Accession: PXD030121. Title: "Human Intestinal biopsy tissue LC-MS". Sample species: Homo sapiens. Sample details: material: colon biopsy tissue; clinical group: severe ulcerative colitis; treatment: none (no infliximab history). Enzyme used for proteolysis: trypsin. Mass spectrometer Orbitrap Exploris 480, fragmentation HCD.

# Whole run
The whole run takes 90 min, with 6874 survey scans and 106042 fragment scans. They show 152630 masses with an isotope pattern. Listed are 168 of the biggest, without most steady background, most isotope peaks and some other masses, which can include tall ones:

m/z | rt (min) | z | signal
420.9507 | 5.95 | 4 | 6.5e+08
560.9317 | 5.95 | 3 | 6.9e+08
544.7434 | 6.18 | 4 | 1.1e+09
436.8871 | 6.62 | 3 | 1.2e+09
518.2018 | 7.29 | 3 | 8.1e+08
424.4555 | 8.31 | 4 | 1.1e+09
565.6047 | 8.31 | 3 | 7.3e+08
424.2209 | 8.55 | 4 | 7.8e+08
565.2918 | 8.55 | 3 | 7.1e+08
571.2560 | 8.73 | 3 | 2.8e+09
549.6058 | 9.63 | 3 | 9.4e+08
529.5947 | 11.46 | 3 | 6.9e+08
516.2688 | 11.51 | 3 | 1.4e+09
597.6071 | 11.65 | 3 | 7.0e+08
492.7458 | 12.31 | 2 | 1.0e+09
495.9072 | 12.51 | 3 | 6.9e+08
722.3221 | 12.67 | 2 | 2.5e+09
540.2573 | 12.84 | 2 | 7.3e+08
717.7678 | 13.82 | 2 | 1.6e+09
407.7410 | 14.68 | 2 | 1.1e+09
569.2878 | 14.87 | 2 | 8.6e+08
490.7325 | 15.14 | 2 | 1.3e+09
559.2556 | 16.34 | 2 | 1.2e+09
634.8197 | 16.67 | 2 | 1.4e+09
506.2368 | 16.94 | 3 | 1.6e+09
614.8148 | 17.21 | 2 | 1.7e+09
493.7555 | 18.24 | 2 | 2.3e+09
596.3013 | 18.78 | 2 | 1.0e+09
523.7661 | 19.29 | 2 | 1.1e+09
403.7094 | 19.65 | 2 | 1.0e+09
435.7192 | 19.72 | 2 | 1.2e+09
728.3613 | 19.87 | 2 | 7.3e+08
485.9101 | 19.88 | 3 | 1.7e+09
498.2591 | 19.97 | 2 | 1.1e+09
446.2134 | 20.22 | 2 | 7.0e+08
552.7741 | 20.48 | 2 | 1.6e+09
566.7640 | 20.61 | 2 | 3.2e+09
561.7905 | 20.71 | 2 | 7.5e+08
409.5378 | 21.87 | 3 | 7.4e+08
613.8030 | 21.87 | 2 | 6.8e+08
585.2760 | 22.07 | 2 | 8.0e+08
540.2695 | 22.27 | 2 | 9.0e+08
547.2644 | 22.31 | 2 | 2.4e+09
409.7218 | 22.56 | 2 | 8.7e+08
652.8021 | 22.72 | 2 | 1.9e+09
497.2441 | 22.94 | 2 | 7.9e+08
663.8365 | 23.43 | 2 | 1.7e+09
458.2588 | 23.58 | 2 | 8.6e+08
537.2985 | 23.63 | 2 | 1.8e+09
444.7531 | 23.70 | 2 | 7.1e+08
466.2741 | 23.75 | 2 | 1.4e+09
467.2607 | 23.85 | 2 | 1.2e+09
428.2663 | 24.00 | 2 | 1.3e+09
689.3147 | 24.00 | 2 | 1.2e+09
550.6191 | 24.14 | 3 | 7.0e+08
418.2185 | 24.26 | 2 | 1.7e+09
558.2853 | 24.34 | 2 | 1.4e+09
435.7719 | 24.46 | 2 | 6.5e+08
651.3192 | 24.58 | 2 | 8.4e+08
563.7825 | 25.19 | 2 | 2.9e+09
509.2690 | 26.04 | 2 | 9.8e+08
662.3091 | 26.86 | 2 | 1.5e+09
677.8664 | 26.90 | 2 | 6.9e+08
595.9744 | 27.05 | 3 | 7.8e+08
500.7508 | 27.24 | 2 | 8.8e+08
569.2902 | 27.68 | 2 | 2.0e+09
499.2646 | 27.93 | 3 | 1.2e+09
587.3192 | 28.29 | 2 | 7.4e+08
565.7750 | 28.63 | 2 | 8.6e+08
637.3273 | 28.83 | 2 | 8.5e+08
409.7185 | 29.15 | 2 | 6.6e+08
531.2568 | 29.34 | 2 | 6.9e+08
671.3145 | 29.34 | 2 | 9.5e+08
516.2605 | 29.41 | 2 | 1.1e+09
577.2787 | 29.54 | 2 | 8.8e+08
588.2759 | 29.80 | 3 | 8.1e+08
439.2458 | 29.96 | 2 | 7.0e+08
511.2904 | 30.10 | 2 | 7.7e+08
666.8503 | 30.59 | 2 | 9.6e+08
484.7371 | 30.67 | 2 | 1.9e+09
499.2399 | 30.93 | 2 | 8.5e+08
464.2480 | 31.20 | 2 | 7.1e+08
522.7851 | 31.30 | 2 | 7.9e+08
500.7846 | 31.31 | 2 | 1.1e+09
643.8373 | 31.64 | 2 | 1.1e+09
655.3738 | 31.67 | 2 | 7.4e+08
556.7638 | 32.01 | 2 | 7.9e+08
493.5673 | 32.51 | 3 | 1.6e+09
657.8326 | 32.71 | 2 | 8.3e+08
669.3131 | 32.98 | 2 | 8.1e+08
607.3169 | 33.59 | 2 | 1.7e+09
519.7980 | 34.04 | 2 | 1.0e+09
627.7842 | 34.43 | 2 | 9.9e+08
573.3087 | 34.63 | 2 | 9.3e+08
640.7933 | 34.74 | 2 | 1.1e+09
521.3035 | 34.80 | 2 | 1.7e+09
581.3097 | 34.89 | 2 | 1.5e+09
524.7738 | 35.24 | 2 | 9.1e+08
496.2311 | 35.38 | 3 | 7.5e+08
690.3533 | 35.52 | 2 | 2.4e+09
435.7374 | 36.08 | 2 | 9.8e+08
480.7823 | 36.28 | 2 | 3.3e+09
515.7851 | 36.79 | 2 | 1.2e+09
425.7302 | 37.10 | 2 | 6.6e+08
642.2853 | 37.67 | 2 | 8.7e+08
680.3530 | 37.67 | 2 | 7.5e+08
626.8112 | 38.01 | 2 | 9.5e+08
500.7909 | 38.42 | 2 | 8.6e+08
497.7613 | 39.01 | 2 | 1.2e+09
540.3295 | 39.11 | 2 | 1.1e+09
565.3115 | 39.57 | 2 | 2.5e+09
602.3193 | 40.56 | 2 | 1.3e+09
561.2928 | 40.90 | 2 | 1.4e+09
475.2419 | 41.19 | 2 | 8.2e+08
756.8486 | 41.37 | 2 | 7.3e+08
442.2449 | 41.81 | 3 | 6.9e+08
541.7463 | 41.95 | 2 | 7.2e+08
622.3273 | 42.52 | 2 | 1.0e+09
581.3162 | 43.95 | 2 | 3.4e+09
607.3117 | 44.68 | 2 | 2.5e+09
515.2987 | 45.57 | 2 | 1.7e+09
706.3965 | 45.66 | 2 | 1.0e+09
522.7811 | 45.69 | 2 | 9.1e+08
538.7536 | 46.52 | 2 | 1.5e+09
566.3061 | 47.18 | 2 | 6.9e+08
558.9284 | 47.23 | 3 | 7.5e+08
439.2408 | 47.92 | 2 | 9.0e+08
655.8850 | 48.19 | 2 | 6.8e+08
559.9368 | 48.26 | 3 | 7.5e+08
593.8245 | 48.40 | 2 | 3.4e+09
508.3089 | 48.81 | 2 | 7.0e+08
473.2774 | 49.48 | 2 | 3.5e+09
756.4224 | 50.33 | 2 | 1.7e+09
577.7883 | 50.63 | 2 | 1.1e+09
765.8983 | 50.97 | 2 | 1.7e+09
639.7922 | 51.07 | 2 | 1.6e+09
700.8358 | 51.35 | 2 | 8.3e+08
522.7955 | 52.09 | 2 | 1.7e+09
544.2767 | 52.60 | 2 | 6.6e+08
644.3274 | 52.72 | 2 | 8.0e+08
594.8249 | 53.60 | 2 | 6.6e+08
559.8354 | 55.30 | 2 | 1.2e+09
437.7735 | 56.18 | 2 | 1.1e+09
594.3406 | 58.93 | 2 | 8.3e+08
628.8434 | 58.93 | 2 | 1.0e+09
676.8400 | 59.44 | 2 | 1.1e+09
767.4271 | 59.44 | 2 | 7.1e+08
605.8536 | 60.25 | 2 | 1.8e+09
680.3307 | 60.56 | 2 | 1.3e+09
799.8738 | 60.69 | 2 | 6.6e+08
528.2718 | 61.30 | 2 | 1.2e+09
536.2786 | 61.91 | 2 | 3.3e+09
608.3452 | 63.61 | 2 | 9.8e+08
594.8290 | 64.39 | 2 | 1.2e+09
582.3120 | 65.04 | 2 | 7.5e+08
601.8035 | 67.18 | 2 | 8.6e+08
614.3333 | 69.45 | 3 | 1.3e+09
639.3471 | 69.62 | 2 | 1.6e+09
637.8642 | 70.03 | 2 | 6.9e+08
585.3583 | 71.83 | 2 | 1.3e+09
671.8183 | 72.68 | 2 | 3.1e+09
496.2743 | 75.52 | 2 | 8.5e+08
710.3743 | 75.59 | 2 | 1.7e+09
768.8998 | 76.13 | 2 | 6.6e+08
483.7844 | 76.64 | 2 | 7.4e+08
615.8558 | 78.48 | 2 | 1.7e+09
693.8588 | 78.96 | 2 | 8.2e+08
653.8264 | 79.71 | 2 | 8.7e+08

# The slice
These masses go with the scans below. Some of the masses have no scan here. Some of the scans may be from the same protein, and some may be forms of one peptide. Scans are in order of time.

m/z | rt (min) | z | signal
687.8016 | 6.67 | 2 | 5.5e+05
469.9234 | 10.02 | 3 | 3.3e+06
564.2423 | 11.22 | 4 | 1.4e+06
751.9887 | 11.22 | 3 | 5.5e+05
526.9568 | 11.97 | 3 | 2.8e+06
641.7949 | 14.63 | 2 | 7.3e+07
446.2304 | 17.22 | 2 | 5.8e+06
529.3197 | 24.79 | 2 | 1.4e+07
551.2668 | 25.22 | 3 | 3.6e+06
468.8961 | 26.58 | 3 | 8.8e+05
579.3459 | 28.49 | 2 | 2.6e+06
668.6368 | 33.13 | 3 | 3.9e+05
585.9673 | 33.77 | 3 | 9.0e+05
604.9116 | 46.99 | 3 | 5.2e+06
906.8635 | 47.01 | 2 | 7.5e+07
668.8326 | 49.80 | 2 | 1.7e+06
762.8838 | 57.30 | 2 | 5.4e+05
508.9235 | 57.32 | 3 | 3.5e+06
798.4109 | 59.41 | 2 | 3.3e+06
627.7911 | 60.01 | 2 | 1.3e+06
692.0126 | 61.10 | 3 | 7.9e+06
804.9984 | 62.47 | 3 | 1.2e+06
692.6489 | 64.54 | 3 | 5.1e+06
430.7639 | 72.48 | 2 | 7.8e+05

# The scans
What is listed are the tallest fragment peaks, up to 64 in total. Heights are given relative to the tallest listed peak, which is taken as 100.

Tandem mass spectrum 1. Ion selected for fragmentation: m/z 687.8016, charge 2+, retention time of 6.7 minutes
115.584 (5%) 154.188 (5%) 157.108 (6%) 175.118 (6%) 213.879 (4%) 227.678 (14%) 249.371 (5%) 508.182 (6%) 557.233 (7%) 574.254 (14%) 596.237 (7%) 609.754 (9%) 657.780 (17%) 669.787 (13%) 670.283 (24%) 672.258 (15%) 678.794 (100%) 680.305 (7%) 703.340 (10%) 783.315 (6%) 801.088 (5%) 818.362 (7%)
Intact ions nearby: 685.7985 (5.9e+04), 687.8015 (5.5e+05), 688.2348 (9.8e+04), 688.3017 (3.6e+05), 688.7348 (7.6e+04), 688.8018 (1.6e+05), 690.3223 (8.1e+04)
Candidate: unassigned

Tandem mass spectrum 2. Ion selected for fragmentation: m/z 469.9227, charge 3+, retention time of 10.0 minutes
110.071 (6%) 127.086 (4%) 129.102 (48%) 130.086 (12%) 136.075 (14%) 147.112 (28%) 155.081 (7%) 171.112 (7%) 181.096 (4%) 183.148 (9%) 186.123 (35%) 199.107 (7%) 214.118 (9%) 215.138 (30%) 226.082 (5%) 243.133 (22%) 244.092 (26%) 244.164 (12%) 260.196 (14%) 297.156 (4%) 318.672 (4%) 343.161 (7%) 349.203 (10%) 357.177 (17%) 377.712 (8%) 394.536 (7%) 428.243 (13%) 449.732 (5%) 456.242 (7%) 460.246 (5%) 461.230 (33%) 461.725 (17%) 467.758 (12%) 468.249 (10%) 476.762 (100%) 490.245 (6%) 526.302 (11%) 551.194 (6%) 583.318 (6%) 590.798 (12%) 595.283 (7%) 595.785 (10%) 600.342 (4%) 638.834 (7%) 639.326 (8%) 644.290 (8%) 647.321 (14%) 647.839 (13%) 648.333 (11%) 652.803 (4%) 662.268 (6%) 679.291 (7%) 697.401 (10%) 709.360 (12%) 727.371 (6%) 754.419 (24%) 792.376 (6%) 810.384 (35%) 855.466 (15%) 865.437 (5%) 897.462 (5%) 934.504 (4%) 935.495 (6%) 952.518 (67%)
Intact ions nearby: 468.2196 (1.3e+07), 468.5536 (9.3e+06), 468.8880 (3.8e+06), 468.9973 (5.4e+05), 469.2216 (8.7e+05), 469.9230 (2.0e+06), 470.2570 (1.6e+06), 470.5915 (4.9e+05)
Candidate: IENVPTGPNNKPK
Est. probability: 0.99
Other possibilities: -
Assigned peaks: 476.76 is y9++, 952.52 is y9, 129.10 is y1-H2O, 186.12 is internal NV-CO, 215.14 is a2, 147.11 is y1, 244.09 is internal EN, 754.42 is y7, 243.13 is b2, 357.18 is b3, 855.47 is y8, 647.84 is y12++, 467.76 is y9-H2O++, 244.16 is y2, 130.09 is y1-NH3, 526.30 is y10++, 697.40 is y6, 349.20 is y6++, 468.25 is y9-NH3++, 214.12 is internal NV, 377.71 is y7++, 639.33 is y12-NH3++, 456.24 is b4, 155.08 is internal GP, 638.83 is y12-H2O++, 199.11 is internal PT, 171.11 is internal PT-CO, 343.16 is internal ENV, 583.32 is y11++, 935.50 is y9-NH3, 226.08 is internal EN-H2O, 127.09 is internal GP-CO, 934.50 is y9-H2O, 181.10 is internal PT-H2O, 600.34 is y5

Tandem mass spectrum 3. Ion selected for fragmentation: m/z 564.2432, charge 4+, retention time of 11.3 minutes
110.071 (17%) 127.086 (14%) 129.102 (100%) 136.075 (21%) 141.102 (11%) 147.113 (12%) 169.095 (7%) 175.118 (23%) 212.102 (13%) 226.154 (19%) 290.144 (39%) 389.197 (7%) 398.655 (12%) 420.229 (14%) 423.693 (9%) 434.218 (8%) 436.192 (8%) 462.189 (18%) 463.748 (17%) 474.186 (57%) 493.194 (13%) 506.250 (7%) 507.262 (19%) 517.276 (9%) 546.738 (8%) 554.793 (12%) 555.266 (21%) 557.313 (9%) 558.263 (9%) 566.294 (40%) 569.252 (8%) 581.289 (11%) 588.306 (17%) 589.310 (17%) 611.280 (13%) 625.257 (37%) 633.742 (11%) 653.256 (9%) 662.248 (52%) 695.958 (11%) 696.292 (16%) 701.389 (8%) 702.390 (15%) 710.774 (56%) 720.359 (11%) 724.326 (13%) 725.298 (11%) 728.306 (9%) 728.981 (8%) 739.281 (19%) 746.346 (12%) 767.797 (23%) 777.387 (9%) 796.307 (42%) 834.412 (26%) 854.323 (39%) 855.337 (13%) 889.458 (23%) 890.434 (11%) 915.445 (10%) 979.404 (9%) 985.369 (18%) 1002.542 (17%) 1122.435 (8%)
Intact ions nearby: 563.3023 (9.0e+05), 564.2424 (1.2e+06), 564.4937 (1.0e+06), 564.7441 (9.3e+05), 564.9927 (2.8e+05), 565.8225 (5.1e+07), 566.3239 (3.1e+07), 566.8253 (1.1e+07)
Candidate: APKPDGPGGGPGGSHMGGN(deam)YGDDR
Est. probability: 0.98
Other possibilities: -
Assigned peaks: 474.19 is y14+++, 710.77 is y14++, 662.25 is y13++, 796.31 is y17++, 566.29 is b6, 854.32 is y8, 290.14 is y2, 625.26 is y5, 834.41 is b10, 175.12 is y1, 767.80 is y16++, 136.08 is immonium Y, 226.15 is internal PK, 739.28 is y15++, 462.19 is y4, 985.37 is y9, 110.07 is immonium H, 696.29 is y22+++ M+1, 493.19 is y9++, 212.10 is internal GPG, 633.74 is y12++, 695.96 is y22+++, 720.36 is b8, 141.10 is a2, 653.26 is y21+++, 979.40 is y21++, 558.26 is b14-NH3++, 777.39 is b9, 728.31 is y23+++, 1122.44 is y10, 436.19 is internal PGGSH, 389.20 is b9++, 169.10 is b2

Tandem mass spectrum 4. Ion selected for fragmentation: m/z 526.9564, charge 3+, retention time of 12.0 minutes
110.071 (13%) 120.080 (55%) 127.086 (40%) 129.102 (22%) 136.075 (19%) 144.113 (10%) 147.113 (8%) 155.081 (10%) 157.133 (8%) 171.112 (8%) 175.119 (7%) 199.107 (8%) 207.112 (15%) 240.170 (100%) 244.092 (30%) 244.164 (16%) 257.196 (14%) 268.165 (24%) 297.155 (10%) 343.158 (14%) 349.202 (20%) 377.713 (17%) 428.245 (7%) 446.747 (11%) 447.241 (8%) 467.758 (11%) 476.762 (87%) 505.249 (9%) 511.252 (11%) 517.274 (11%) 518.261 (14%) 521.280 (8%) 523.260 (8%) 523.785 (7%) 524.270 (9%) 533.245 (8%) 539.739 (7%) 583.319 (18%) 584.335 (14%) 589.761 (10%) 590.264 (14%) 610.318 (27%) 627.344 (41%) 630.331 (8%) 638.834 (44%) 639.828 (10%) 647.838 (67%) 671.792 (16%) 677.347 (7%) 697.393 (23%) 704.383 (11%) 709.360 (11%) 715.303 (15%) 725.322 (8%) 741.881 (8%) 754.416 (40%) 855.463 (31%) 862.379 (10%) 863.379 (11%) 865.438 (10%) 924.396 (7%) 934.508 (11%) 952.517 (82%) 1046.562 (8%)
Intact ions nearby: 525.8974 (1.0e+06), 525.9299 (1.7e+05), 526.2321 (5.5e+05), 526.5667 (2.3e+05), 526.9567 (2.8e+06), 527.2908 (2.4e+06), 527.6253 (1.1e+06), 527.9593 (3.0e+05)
Compared with scan 2, this peptide measures about 171.10 Da heavier. Recurring here: scan 2's y6++, y7, y7++, y8, y9, y9++, y11++ and y12++. Moved by the same mass: that scan's b4 to 627.34 (b5 here).
Candidate: K(carb)IENVPTGPNNKPK
Est. probability: 0.80
Other possibilities: (carb)-KIENVPTGPNNKPK, 0.05
The site of the modification is ambiguous.
Assigned peaks, assuming the first: 476.76 is y9++, 952.52 is y9, 647.84 is y12++, 638.83 is y12-H2O++, 627.34 is b5, 127.09 is internal GP-CO, 754.42 is y7, 855.46 is y8, 244.09 is internal EN, 610.32 is b5-NH3, 268.17 is b2-NH3, 697.39 is y6, 129.10 is y1-H2O, 349.20 is y6++, 583.32 is y11++, 377.71 is y7++, 244.16 is y2, 257.20 is a2, 343.16 is internal ENV, 704.38 is y13++, 511.25 is b4-NH3, 934.51 is y9-H2O, 467.76 is y9-H2O++, 865.44 is b8-NH3, 155.08 is internal GP, 144.11 is a1, 521.28 is parent-NH3+++, 147.11 is y1, 199.11 is b3-NH3++

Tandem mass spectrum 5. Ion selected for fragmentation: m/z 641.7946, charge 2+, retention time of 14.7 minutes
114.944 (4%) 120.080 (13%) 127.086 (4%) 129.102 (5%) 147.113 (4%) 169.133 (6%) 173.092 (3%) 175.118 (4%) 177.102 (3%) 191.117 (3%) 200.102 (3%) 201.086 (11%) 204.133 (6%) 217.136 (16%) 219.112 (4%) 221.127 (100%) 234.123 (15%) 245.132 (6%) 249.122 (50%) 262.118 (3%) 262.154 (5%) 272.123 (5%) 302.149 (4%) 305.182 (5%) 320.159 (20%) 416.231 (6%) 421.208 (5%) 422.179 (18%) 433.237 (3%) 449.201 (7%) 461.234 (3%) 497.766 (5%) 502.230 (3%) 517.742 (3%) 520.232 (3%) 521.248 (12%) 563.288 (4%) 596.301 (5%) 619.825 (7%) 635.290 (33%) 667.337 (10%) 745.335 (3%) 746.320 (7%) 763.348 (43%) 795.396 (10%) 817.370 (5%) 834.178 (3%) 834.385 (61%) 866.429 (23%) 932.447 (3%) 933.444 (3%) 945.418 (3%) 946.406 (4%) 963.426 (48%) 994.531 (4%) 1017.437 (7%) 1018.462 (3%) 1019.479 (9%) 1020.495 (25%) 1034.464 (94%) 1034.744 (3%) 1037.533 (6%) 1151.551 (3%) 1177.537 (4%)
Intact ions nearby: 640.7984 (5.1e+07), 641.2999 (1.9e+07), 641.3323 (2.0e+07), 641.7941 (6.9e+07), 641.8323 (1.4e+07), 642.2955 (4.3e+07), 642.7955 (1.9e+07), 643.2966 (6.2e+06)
Candidate: TFAEAQNVC(cam)SR
Est. probability: 0.99
Other possibilities: -
Assigned peaks: 221.13 is a2, 1034.46 is y9, 834.39 is y7, 249.12 is b2, 963.43 is y8, 763.35 is y6, 635.29 is y5, 320.16 is b3, 422.18 is y3, 120.08 is immonium F, 521.25 is y4, 201.09 is internal AE, 449.20 is b4, 1017.44 is y9-NH3, 746.32 is y6-NH3, 272.12 is internal AEA, 421.21 is a4, 175.12 is y1, 302.15 is b3-H2O, 946.41 is y8-NH3, 219.11 is internal FA, 173.09 is internal AE-CO, 502.23 is b5-H2O, 200.10 is internal AQ, 745.34 is y6-H2O, 945.42 is y8-H2O, 520.23 is b5, 191.12 is internal FA-CO

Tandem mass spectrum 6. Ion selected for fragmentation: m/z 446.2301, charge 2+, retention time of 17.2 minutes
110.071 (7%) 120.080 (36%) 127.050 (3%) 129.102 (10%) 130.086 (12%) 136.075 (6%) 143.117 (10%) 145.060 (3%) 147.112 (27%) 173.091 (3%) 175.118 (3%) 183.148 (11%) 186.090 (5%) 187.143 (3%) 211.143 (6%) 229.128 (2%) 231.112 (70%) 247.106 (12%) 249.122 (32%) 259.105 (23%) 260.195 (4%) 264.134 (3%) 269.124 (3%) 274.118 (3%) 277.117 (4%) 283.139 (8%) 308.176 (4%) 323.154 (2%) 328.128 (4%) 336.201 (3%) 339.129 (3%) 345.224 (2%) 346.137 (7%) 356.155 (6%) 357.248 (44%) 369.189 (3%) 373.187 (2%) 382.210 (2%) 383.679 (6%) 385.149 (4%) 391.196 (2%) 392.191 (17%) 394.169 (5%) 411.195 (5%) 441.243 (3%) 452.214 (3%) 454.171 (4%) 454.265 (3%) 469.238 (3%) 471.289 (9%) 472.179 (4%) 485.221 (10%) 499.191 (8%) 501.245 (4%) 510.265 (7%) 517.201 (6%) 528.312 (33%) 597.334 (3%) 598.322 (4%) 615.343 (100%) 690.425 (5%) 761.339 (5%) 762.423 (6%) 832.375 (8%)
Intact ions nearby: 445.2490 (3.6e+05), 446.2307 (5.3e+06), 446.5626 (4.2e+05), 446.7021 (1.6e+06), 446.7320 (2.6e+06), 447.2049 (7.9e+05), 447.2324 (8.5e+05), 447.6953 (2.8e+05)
Candidate: EFSGNPIK
Est. probability: 0.99
Other possibilities: -
Assigned peaks: 615.34 is y6, 357.25 is y3, 120.08 is immonium F, 528.31 is y5, 249.12 is a2, 147.11 is y1, 259.11 is b2-H2O, 130.09 is y1-NH3, 183.15 is internal PI-CO, 129.10 is y1-H2O, 471.29 is y4, 346.14 is b3-H2O, 517.20 is b5-H2O, 211.14 is internal PI, 356.16 is internal SGNP, 260.20 is y2, 308.18 is y6++, 598.32 is y6-NH3, 277.12 is b2, 597.33 is y6-H2O, 127.05 is internal SG-H2O, 145.06 is internal SG, 454.27 is y4-NH3, 269.12 is internal GNP

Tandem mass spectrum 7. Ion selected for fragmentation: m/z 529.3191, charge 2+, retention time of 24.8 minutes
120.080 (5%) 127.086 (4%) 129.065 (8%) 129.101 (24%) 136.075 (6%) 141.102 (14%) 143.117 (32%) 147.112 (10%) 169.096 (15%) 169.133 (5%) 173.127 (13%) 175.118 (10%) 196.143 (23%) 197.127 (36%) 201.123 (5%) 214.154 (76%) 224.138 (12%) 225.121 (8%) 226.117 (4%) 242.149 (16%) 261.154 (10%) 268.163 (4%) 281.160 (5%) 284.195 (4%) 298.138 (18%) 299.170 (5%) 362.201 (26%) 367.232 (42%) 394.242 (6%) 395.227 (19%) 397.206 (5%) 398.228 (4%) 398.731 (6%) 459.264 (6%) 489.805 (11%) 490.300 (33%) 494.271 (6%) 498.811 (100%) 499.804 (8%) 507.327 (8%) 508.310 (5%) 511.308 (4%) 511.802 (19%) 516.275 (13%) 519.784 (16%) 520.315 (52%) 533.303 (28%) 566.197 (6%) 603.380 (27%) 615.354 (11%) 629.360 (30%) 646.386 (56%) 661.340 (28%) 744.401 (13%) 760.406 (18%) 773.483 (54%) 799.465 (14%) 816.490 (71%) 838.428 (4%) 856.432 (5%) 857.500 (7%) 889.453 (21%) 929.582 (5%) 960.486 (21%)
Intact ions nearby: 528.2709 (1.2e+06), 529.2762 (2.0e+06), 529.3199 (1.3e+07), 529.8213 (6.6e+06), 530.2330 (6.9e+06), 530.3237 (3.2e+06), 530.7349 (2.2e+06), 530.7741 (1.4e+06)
Candidate: QIGIIK(carb)TNK
Est. probability: 0.90
Other possibilities: -
Assigned peaks: 214.15 is a2, 816.49 is y7, 646.39 is y5, 520.32 is parent-H2O++, 629.36 is y5-NH3, 533.30 is y4, 362.20 is y3, 129.10 is y1-H2O, 395.23 is b4-NH3, 242.15 is b2, 799.47 is y7-NH3, 516.28 is y4-NH3, 224.14 is b2-H2O, 261.15 is y2, 147.11 is y1, 507.33 is b5-H2O, 225.12 is b2-NH3, 394.24 is b4-H2O, 929.58 is y8, 299.17 is b3, 508.31 is b5-NH3, 281.16 is b3-H2O, 284.20 is internal IGI

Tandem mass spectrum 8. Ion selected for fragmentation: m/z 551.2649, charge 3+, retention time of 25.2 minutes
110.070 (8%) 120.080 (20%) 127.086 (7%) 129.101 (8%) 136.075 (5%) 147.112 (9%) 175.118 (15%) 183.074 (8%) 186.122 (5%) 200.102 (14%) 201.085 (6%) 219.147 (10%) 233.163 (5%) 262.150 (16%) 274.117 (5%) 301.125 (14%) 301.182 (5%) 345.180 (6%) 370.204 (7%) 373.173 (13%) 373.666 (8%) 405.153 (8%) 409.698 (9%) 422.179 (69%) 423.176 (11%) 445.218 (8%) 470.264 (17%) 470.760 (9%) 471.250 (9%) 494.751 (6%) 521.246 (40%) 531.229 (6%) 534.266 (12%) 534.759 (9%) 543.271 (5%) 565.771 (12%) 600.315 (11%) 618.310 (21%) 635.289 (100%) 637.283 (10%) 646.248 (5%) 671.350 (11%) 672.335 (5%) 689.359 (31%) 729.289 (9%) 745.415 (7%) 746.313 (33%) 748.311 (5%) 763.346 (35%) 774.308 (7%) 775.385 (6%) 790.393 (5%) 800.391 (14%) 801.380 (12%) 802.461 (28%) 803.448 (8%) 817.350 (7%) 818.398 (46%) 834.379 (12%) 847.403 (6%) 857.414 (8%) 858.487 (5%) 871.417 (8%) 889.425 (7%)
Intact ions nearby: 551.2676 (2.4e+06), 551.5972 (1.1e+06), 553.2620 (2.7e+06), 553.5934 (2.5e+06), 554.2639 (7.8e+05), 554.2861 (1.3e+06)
Relative to scan 5, the neutral mass is about 369.20 Da heavier. Shared peaks include that scan's y1, y3, y4, y5, y6 and y7. Shifted by that mass: scan 5's b2 to 618.31 (b5 here), b3 to 689.36 (b6 here), b4 to 818.40 (b7 here), b5 to 889.43 (b8 here).
Candidate: (carb)-TPKTFAEAQNVC(cam)SR
Est. probability: 0.80
Other possibilities: -
Assigned peaks: 635.29 is y5, 422.18 is y3, 818.40 is b7, 521.25 is y4, 763.35 is y6, 746.31 is y6-NH3, 689.36 is b6, 618.31 is b5, 120.08 is immonium F, 262.15 is y2, 175.12 is y1, 800.39 is b7-H2O, 200.10 is internal AQ, 373.17 is y6-H2O++, 834.38 is y7, 801.38 is b7-NH3, 600.32 is b5-H2O, 671.35 is b6-H2O, 409.70 is b7++, 471.25 is b4, 445.22 is b8++, 871.42 is b8-H2O, 373.67 is y6-NH3++, 183.07 is internal AE-H2O, 405.15 is y3-NH3, 889.43 is b8, 370.20 is b3, 817.35 is y7-NH3, 201.09 is internal AE, 345.18 is b6++, 672.34 is b6-NH3

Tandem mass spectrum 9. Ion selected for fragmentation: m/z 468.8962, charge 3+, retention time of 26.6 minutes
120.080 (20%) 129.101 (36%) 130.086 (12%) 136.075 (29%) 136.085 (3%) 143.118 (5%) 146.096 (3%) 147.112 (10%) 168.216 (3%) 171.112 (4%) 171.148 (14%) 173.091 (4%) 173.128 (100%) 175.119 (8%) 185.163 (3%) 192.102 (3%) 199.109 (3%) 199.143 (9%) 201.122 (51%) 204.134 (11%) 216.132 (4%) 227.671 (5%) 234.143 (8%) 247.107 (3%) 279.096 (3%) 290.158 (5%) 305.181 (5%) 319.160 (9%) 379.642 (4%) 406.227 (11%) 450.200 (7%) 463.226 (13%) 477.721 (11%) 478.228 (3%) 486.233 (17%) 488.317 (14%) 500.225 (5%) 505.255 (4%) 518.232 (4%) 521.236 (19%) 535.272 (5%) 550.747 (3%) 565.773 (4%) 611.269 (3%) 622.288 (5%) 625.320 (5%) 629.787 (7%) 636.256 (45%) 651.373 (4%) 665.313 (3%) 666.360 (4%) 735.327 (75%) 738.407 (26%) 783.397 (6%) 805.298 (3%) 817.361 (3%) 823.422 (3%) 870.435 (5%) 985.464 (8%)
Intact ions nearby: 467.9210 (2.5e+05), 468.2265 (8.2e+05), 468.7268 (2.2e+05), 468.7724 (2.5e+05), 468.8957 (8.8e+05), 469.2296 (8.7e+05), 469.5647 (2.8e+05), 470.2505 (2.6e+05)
Candidate: KQYDSFT(-h2o)FTASK
Est. probability: 0.85
Other possibilities: -
Assigned peaks: 129.10 is y1-H2O, 136.08 is immonium Y, 120.08 is b2-H2O++, 463.23 is parent-NH3+++, 130.09 is y1-NH3, 406.23 is y4, 147.11 is y1, 234.14 is y2, 985.46 is y9, 629.79 is b11++, 783.40 is y7, 500.23 is b8++, 305.18 is y3, 622.29 is b5, 870.44 is y8, 216.13 is y2-H2O, 518.23 is b4-NH3, 550.75 is b9++

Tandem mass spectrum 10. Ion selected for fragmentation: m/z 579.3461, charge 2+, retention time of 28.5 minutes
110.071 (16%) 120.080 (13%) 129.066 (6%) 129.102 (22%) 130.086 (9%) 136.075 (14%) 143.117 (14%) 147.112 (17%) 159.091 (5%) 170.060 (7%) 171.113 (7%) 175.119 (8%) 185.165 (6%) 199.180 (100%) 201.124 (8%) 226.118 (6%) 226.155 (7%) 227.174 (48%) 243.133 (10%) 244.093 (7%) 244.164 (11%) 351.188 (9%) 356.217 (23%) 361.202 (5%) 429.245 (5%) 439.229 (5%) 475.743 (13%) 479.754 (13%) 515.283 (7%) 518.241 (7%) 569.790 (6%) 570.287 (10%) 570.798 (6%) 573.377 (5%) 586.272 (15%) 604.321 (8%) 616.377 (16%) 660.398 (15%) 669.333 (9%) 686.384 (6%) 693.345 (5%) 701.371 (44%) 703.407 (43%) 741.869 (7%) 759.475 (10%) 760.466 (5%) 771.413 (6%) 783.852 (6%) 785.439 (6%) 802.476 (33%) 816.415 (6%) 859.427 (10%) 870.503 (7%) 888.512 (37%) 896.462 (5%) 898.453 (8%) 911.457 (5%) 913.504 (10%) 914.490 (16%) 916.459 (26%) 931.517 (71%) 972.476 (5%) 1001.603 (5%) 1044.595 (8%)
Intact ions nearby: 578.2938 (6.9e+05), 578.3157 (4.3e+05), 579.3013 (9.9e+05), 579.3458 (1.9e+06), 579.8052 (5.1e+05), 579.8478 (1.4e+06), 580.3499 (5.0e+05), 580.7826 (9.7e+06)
Candidate: IIEVSGQK(carb)IK
Est. probability: 0.90
Other possibilities: -
Assigned peaks: 199.18 is a2, 931.52 is y8, 227.17 is b2, 703.41 is y6, 802.48 is y7, 356.22 is b3, 129.10 is y1-H2O, 147.11 is y1, 914.49 is y8-NH3, 616.38 is y5, 243.13 is internal IE, 913.50 is y8-H2O, 130.09 is y1-NH3, 1044.60 is y9, 686.38 is y6-NH3

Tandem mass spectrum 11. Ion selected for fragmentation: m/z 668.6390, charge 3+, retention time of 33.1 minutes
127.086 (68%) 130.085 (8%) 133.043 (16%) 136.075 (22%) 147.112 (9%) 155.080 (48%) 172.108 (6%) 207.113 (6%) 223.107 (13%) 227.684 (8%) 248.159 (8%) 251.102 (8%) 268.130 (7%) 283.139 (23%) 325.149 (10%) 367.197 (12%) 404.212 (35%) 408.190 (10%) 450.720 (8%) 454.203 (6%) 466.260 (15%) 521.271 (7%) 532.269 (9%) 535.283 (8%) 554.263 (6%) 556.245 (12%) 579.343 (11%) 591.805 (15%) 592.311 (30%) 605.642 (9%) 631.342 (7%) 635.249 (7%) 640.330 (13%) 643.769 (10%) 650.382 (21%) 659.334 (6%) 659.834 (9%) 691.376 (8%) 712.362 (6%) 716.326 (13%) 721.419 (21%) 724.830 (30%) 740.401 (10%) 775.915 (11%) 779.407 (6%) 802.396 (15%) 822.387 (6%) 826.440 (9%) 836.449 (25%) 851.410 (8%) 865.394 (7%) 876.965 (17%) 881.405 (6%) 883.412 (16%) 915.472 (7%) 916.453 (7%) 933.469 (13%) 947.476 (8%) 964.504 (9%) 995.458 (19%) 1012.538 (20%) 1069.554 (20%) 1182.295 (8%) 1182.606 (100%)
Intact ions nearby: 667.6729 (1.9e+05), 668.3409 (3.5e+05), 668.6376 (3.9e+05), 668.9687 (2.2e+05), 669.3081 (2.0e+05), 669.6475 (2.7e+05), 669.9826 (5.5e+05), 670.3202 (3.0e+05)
Candidate: WSPGQPGNGQGSC(cam)VALC(cam)TK
Est. probability: 0.99
Other possibilities: -
Assigned peaks: 592.31 is y5, 724.83 is y14++, 995.46 is y9, 133.04 is immonium C(cam), 716.33 is y14-NH3++, 556.25 is b5, 408.19 is y3, 147.11 is y1, 130.09 is y1-NH3, 248.16 is y2, 691.38 is y6, 851.41 is y7, 521.27 is y4

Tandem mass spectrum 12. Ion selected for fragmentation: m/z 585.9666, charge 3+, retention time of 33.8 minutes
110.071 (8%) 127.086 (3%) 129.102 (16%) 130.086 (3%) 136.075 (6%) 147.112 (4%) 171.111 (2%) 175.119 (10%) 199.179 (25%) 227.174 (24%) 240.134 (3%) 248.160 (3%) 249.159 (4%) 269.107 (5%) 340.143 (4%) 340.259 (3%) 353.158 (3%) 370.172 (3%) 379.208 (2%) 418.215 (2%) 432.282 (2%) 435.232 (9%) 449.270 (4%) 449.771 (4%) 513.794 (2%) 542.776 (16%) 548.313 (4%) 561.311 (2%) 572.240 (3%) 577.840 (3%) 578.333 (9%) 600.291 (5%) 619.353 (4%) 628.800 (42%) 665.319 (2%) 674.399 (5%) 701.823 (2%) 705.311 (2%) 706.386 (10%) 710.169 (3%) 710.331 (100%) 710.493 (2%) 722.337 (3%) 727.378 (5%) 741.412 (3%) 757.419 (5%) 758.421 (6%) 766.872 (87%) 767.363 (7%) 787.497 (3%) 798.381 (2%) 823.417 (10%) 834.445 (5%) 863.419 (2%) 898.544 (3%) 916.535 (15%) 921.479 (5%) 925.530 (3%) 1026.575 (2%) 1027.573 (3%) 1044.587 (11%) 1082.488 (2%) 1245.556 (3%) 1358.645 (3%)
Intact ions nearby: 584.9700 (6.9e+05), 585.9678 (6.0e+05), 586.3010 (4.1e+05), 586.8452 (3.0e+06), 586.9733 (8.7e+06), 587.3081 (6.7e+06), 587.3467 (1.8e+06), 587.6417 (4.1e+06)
Candidate: MHAPGK(carb)GLSQSALPYR
Est. probability: 0.40
Other possibilities: -
Assigned peaks: 706.39 is y6, 175.12 is y1, 435.23 is y3, 110.07 is immonium H, 136.08 is immonium Y, 269.11 is b2, 921.48 is y8, 834.45 is y7, 619.35 is y5, 340.14 is b3, 548.31 is y4, 722.34 is b7, 353.16 is b7-NH3++, 705.31 is b7-NH3, 665.32 is b6, 418.22 is b8++

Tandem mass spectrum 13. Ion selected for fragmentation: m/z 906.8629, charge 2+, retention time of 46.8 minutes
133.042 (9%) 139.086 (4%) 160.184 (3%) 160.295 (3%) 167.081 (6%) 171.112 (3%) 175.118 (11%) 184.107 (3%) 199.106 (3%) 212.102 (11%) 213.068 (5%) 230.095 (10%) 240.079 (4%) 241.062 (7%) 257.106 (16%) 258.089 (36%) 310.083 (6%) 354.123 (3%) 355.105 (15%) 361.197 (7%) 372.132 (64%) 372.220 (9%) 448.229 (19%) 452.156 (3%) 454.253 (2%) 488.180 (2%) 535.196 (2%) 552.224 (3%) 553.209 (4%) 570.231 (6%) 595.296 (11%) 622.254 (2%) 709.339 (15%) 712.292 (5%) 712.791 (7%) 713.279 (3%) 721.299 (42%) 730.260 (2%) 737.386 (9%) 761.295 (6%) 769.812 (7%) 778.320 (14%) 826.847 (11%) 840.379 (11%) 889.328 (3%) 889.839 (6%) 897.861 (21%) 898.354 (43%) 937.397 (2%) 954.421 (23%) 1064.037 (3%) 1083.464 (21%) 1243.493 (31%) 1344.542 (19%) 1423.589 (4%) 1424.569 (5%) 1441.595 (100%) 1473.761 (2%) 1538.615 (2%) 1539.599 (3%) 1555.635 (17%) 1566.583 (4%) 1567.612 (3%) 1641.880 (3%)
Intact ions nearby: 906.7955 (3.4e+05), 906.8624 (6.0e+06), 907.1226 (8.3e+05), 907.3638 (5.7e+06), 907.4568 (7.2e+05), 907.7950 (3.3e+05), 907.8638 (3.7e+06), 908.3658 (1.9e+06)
Candidate: C(cam)PNPTC(cam)ENMNFSWR
Est. probability: 0.99
Other possibilities: -
Assigned peaks: 1441.60 is y11, 372.13 is b3, 898.35 is parent-NH3++, 721.30 is y11++, 258.09 is b2, 1243.49 is y9, 954.42 is y7, 897.86 is parent-H2O++, 1083.46 is y8, 1344.54 is y10, 448.23 is y3, 1555.64 is y12, 709.34 is y5, 355.11 is b3-NH3, 778.32 is y12++, 212.10 is internal PN, 840.38 is y6, 175.12 is y1, 595.30 is y4, 826.85 is y13++, 230.10 is a2, 133.04 is a1, 712.79 is y11-NH3++, 769.81 is y12-NH3++, 361.20 is y2, 570.23 is b5, 1424.57 is y11-NH3, 712.29 is y11-H2O++, 553.21 is b5-NH3, 1423.59 is y11-H2O, 240.08 is b2-H2O, 354.12 is b3-H2O, 171.11 is internal PT-CO, 199.11 is internal PT, 184.11 is internal PN-CO, 452.16 is b4-NH3, 552.22 is b5-H2O, 1538.62 is y12-NH3, 622.25 is y9++, 488.18 is internal PTC(cam)E, 730.26 is b6, 937.40 is y7-NH3

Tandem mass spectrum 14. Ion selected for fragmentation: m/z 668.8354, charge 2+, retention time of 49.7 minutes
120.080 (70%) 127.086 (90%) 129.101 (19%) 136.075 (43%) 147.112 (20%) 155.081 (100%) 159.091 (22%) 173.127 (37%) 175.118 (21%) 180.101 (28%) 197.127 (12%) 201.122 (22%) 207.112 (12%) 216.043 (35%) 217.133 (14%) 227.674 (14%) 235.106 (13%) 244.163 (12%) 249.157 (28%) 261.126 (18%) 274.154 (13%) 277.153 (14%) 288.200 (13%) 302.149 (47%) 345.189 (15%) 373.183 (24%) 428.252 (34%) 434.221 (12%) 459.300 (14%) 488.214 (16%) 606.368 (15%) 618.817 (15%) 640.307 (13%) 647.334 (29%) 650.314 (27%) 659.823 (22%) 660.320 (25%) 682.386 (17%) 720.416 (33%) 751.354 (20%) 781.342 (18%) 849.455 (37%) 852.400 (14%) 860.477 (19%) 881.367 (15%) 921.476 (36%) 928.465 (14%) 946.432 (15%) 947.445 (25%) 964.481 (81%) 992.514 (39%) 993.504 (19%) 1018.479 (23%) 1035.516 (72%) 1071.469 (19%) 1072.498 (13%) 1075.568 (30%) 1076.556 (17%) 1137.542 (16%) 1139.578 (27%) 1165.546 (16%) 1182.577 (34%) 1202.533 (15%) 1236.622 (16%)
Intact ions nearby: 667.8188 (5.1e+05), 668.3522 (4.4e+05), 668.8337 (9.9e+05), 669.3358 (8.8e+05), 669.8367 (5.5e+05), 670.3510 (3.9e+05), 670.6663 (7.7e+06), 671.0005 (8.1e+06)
Candidate: GPFADENFK(carb)LR
Est. probability: 0.90
Other possibilities: -
Assigned peaks: 155.08 is b2, 127.09 is a2, 964.48 is y7, 1035.52 is y8, 120.08 is immonium F, 302.15 is b3, 849.46 is y6, 1182.58 is y9, 720.42 is y5, 660.32 is parent-NH3++, 947.45 is y7-NH3, 373.18 is b4, 1018.48 is y8-NH3, 659.82 is parent-H2O++, 175.12 is y1, 488.21 is b5, 1165.55 is y9-NH3, 345.19 is a4, 606.37 is y4, 459.30 is y3, 274.15 is a3, 288.20 is y2

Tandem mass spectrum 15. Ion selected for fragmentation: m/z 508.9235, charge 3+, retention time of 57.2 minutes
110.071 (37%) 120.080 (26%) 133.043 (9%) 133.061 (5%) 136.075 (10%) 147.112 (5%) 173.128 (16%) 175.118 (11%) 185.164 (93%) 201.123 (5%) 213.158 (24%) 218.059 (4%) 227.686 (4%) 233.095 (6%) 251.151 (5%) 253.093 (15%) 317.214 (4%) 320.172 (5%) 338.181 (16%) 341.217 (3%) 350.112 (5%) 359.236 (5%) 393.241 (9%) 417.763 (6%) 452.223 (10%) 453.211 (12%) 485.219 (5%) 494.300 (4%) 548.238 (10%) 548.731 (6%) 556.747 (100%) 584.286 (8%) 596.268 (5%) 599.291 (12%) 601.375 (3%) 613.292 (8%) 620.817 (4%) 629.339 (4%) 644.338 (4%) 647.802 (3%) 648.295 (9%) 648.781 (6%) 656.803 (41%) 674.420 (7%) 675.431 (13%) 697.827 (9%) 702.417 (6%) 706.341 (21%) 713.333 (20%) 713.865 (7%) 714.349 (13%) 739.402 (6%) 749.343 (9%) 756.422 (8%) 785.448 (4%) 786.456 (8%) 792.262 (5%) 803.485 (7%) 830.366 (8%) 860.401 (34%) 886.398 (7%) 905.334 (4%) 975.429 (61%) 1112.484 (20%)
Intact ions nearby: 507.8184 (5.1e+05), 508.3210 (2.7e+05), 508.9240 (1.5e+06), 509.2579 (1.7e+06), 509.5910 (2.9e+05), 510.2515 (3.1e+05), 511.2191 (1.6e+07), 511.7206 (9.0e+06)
Candidate: LVSIHDFNFNYR
Est. probability: 0.99
Other possibilities: -
Assigned peaks: 556.75 is y8++, 185.16 is a2, 975.43 is y7, 656.80 is y10++, 110.07 is immonium H, 860.40 is y6, 120.08 is immonium F, 213.16 is b2, 706.34 is y11++, 1112.48 is y8, 713.33 is y5, 173.13 is internal SI-CO, 338.18 is y2, 253.09 is internal HD, 599.29 is y4, 175.12 is y1, 136.08 is immonium Y, 452.22 is y3, 548.24 is y8-NH3++, 648.30 is y10-NH3++, 697.83 is y11-NH3++, 613.29 is y9++, 201.12 is internal SI, 320.17 is y2-H2O, 251.15 is internal IH, 647.80 is y10-H2O++

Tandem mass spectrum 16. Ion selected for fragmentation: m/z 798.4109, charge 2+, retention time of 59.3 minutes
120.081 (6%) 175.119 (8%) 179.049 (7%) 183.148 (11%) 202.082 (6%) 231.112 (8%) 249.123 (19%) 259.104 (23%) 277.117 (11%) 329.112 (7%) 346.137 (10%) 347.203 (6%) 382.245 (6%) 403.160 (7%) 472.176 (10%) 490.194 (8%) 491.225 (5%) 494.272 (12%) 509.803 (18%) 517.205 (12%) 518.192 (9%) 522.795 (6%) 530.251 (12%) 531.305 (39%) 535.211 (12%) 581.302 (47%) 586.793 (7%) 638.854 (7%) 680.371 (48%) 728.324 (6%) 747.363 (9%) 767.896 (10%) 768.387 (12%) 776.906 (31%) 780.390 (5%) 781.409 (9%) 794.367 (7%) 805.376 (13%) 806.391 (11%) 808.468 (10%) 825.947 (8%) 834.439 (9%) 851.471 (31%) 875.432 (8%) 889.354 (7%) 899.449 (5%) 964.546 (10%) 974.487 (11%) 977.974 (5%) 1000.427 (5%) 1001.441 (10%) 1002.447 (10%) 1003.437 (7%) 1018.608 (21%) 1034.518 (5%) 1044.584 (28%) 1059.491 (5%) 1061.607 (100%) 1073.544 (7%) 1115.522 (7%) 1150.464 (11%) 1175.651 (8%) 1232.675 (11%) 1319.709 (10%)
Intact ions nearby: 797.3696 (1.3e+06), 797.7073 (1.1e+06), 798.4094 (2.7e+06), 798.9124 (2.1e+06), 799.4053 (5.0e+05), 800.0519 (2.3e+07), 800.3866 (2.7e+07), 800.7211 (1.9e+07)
Relative to scan 6, the neutral mass is about 704.36 Da heavier. The peaks in common include that scan's b2. Shifted by that mass: that scan's y1 to 851.47 (y7 here), y2 to 964.55 (y8 here), y3 to 1061.61 (y9 here), y4 to 1175.65 (y10 here), y5 to 1232.68 (y11 here).
Candidate: EFSGNPIK(carb)VSFATR
Est. probability: 0.90
Other possibilities: -
Assigned peaks: 1061.61 is y9, 680.37 is y6, 581.30 is y5, 531.31 is y9++, 851.47 is y7, 1044.58 is y9-NH3, 259.10 is b2-H2O, 249.12 is a2, 535.21 is b5, 517.21 is b5-H2O, 494.27 is y4, 1232.68 is y11, 277.12 is b2, 1319.71 is y12, 346.14 is b3-H2O, 964.55 is y8, 518.19 is b5-NH3, 834.44 is y7-NH3, 1175.65 is y10, 175.12 is y1, 403.16 is b4-H2O, 522.80 is y9-NH3++, 382.25 is internal PIK(carb), 120.08 is immonium F, 728.32 is b7-NH3, 347.20 is y3

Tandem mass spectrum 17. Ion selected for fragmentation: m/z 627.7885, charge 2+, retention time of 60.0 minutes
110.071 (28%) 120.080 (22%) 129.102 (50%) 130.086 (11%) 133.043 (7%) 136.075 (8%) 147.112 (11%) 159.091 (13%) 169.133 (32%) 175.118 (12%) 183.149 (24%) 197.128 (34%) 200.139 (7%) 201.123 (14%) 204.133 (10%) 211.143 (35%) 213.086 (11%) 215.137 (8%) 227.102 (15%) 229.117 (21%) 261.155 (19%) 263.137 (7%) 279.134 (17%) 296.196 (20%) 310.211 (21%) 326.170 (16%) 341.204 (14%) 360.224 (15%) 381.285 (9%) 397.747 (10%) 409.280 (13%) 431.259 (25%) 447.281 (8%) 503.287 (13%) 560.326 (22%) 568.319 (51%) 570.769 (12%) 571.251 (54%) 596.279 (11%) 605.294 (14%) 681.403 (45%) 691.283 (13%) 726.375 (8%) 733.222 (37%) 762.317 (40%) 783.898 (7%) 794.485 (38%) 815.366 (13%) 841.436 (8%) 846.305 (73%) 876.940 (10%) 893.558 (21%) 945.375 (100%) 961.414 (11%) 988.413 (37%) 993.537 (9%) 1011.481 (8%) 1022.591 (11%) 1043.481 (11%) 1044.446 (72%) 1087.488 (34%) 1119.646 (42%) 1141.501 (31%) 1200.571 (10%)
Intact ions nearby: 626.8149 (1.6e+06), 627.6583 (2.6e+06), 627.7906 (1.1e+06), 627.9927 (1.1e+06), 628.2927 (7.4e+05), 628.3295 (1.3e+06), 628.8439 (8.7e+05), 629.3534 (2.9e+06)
Candidate: LPVVISQC(cam)GEM with a sodium ion in place of a proton (+21.982 Da); the site is not settled
Est. probability: 0.90
Other possibilities: -
Assigned peaks: 945.38 is y8, 846.31 is y7, 1044.45 is y9, 733.22 is y6, 211.14 is b2, 1141.50 is y10, 183.15 is a2, 310.21 is b3, 296.20 is internal PVV, 409.28 is b4, 381.29 is a4, 133.04 is immonium C(cam)

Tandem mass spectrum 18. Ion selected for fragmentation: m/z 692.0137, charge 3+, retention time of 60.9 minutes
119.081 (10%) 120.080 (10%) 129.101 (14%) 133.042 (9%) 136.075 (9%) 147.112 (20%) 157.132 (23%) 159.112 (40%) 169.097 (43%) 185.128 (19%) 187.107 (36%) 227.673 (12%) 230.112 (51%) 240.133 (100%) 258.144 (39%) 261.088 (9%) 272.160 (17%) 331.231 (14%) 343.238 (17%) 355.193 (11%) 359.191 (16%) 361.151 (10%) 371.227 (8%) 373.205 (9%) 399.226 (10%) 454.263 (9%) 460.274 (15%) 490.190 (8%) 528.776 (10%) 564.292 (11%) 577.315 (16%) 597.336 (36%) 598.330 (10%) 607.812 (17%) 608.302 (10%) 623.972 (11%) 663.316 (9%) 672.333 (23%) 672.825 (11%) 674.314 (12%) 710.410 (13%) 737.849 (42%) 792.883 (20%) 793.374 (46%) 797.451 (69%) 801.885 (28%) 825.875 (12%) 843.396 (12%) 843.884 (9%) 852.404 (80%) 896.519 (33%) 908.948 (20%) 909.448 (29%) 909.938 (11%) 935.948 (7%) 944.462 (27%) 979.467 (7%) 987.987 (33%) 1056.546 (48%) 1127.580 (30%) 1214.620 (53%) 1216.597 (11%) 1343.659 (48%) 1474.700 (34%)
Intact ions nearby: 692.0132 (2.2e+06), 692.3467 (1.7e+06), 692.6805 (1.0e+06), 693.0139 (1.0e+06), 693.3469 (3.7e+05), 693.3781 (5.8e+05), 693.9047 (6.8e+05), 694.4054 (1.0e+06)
Candidate: VSALTQMESAC(cam)VSIHEALK
Est. probability: 0.99
Other possibilities: -
Assigned peaks: 240.13 is b3-H2O, 852.40 is y15++, 797.45 is y7, 1214.62 is y11, 230.11 is internal TQ, 1343.66 is y12, 1056.55 is y9, 793.37 is y14-NH3++, 169.10 is b2-H2O, 737.85 is y13++, 159.11 is a2, 258.14 is b3, 597.34 is y5, 187.11 is b2, 1474.70 is y13, 896.52 is y8, 987.99 is y18++, 1127.58 is y10, 909.45 is y16++ M+1, 801.89 is y14++, 944.46 is y17++, 672.33 is y12++, 157.13 is internal AL-CO, 792.88 is y14-H2O++, 908.95 is y16++, 147.11 is y1, 185.13 is internal AL, 607.81 is y11++, 272.16 is internal SAL, 460.27 is y4, 129.10 is y1-H2O, 331.23 is y3, 710.41 is y6, 843.40 is b8-NH3, 564.29 is y10++, 399.23 is y7++, 361.15 is internal TQM, 528.78 is y9++, 261.09 is internal ME, 373.21 is internal SALT, 454.26 is b5-H2O, 133.04 is immonium C(cam), 843.88 is y15-NH3++, 371.23 is b4, 979.47 is y18-NH3++, 935.95 is y17-NH3++

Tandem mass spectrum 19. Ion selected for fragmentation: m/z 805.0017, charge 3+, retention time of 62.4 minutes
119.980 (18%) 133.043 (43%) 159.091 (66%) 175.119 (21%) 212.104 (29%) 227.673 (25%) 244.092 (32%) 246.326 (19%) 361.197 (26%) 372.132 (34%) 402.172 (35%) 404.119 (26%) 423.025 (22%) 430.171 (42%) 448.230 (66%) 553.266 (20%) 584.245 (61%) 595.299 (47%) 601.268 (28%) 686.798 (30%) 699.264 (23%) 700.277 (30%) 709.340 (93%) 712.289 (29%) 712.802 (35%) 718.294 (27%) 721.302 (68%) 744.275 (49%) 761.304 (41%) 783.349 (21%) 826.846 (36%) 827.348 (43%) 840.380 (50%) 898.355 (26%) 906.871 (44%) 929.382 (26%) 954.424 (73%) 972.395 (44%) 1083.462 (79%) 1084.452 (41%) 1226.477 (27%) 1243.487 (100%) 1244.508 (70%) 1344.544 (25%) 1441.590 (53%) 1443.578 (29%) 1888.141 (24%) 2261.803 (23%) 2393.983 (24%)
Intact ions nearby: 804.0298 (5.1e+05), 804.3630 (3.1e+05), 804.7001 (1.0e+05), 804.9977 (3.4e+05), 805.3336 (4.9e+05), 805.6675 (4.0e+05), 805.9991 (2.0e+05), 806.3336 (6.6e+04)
Against scan 13, the neutral mass is about 600.27 Da heavier. Shared peaks include scan 13's y6, y7, y8, y9, y10, y11, y11++ and y13++. Shifted by that mass: scan 13's b3 to 972.40 (b8 here).
Candidate: AGDWK(carb)C(cam)PNPTC(cam)ENMNFSWR
Est. probability: 0.90
Other possibilities: -
Assigned peaks: 1243.49 is y9, 709.34 is y5, 1083.46 is y8, 954.42 is y7, 721.30 is y11++, 159.09 is immonium W, 448.23 is y3, 584.25 is b5-NH3, 1441.59 is y11, 840.38 is y6, 744.28 is b6-NH3, 595.30 is y4, 906.87 is y14++, 972.40 is b8, 133.04 is immonium C(cam), 827.35 is y13++ M+1, 430.17 is b4, 761.30 is b6, 826.85 is y13++, 372.13 is internal C(cam)PN, 244.09 is b3, 712.29 is y11-H2O++, 212.10 is internal PN, 601.27 is b5, 1226.48 is y9-NH3, 898.36 is y14-NH3++, 404.12 is internal C(cam)EN, 361.20 is y2, 1344.54 is y10, 175.12 is y1

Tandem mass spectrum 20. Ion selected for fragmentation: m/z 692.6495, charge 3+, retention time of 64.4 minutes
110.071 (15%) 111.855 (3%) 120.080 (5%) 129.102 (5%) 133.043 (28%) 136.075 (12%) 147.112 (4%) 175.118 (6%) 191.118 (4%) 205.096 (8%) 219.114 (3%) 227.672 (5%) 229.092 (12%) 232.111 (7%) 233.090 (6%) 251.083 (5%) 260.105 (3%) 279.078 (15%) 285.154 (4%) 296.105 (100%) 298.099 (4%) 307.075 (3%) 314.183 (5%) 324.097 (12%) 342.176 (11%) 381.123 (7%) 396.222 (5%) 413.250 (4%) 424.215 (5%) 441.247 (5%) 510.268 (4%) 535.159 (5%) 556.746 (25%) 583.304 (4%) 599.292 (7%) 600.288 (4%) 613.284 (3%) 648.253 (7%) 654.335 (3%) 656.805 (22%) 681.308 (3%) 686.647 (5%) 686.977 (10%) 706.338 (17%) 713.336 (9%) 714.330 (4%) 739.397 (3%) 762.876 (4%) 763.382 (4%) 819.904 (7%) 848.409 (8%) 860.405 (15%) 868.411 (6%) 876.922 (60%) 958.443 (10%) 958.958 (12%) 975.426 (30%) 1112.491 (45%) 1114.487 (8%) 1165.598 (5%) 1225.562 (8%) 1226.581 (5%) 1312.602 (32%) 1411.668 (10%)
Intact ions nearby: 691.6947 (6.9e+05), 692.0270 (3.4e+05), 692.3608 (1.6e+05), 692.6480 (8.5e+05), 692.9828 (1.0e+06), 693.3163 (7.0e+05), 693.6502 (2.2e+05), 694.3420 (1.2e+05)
Relative to scan 15, the neutral mass is about 551.18 Da heavier. Recurring here: that scan's y5, y6, y7, y8, y8++, y9++, y10++ and y11++.
Candidate: C(cam)YGGNLVSIHDFNFNYR
Est. probability: 0.99
Other possibilities: -
Assigned peaks: 296.11 is a2, 876.92 is y15++, 1112.49 is y8, 1312.60 is y10, 975.43 is y7, 133.04 is a1, 556.75 is y8++, 656.81 is y10++, 706.34 is y11++, 110.07 is immonium H, 860.41 is y6, 229.09 is internal GGN, 324.10 is b2, 136.08 is immonium Y, 342.18 is internal GGNL, 1411.67 is y11, 958.44 is y16++, 686.98 is parent-NH3+++, 713.34 is y5, 1225.56 is y9, 848.41 is y14++, 648.25 is b6-NH3, 819.90 is y13++, 599.29 is y4, 381.12 is b3, 175.12 is y1, 868.41 is y15-NH3++, 686.65 is parent-H2O+++, 535.16 is b5-NH3, 120.08 is immonium F, 763.38 is y12++ M+1, 762.88 is y12++, 285.15 is internal GNL, 613.28 is y9++

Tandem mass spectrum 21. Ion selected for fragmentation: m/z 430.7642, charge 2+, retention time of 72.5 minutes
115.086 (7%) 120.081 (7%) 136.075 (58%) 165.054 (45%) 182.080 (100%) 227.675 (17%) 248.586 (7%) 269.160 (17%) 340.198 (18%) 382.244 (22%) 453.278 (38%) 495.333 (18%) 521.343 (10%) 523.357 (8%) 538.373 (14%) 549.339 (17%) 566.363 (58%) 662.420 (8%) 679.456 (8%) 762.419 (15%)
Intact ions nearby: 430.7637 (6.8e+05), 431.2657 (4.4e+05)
Candidate: AVKGPLLY
Est. probability: 0.60
Other possibilities: -
Assigned peaks: 182.08 is y1, 136.08 is immonium Y, 566.36 is b6, 453.28 is b5, 382.24 is internal VKGP, 549.34 is b6-NH3, 538.37 is a6, 662.42 is b7-NH3, 679.46 is b7

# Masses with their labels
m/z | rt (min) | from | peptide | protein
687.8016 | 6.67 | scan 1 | unknown | -
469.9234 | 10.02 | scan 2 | IENVPTGPNNKPK | PPIH
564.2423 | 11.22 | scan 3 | APKPDGPGGGPGGSHMGGN(deam)YGDDR | FUS
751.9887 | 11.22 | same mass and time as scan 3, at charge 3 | APKPDGPGGGPGGSHMGGN(deam)YGDDR | FUS
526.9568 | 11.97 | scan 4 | K(carb)IENVPTGPNNKPK (site uncertain) | PPIH
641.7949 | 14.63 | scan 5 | TFAEAQNVC(cam)SR | PRG3
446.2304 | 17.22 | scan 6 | EFSGNPIK | FUS
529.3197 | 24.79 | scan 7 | QIGIIK(carb)TNK | FUS (or a close relative)
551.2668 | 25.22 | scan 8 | (carb)-TPKTFAEAQNVC(cam)SR (uncertain) | PRG3, if the peptide is right
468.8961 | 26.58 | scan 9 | KQYDSFT(-h2o)FTASK | TMED7 (or a close relative)
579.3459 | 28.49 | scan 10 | IIEVSGQK(carb)IK | RAB14
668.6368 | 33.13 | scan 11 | WSPGQPGNGQGSC(cam)VALC(cam)TK | PRG3
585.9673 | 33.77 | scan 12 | MHAPGK(carb)GLSQSALPYR (only a guess) | RPS13, if the peptide is right
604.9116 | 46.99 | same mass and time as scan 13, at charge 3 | C(cam)PNPTC(cam)ENMNFSWR | FUS
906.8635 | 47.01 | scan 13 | C(cam)PNPTC(cam)ENMNFSWR | FUS
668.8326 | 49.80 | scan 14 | GPFADENFK(carb)LR | PPIH
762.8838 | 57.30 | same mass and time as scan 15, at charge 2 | LVSIHDFNFNYR | PRG3
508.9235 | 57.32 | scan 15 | LVSIHDFNFNYR | PRG3
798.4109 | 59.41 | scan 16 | EFSGNPIK(carb)VSFATR | FUS
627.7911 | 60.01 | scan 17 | LPVVISQC(cam)GEM and a sodium ion in place of a proton (+21.982 Da), position not fixed by the fragments | PPIH
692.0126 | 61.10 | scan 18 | VSALTQMESAC(cam)VSIHEALK | TMED7 (or a close relative)
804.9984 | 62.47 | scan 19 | AGDWK(carb)C(cam)PNPTC(cam)ENMNFSWR | FUS
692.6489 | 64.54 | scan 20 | C(cam)YGGNLVSIHDFNFNYR | PRG3
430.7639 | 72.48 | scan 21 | AVKGPLLY (uncertain) | LRRC47, if the peptide is right

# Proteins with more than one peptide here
- Scans 2, 4, 14 and 17: 4 peptides of Peptidyl-prolyl cis-trans isomerase H (PPIH, O43447). These scans cover residues 93-103 and 153-177 of its 177 residues.
- Scans 3, 6, 7, 13, 16 and 19: 6 peptides of RNA-binding protein FUS (FUS, P35637). These scans cover residues 307-315, 358-371, 423-441 and 449-472 of its 526 residues. 1 of the peptides could also come from a close relative.
- Scans 5, 11, 15 and 20: 4 peptides of Proteoglycan 3 (PRG3, Q9Y2Y8). These scans cover residues 120-147 and 188-206 of its 225 residues. Scan 8 may belong here too.
- Scans 9 and 18: 2 peptides of Transmembrane emp24 domain-containing protein 7 (TMED7, Q9Y3B3). These scans cover residues 91-102 and 141-159 of its 224 residues. Each could also come from a close relative.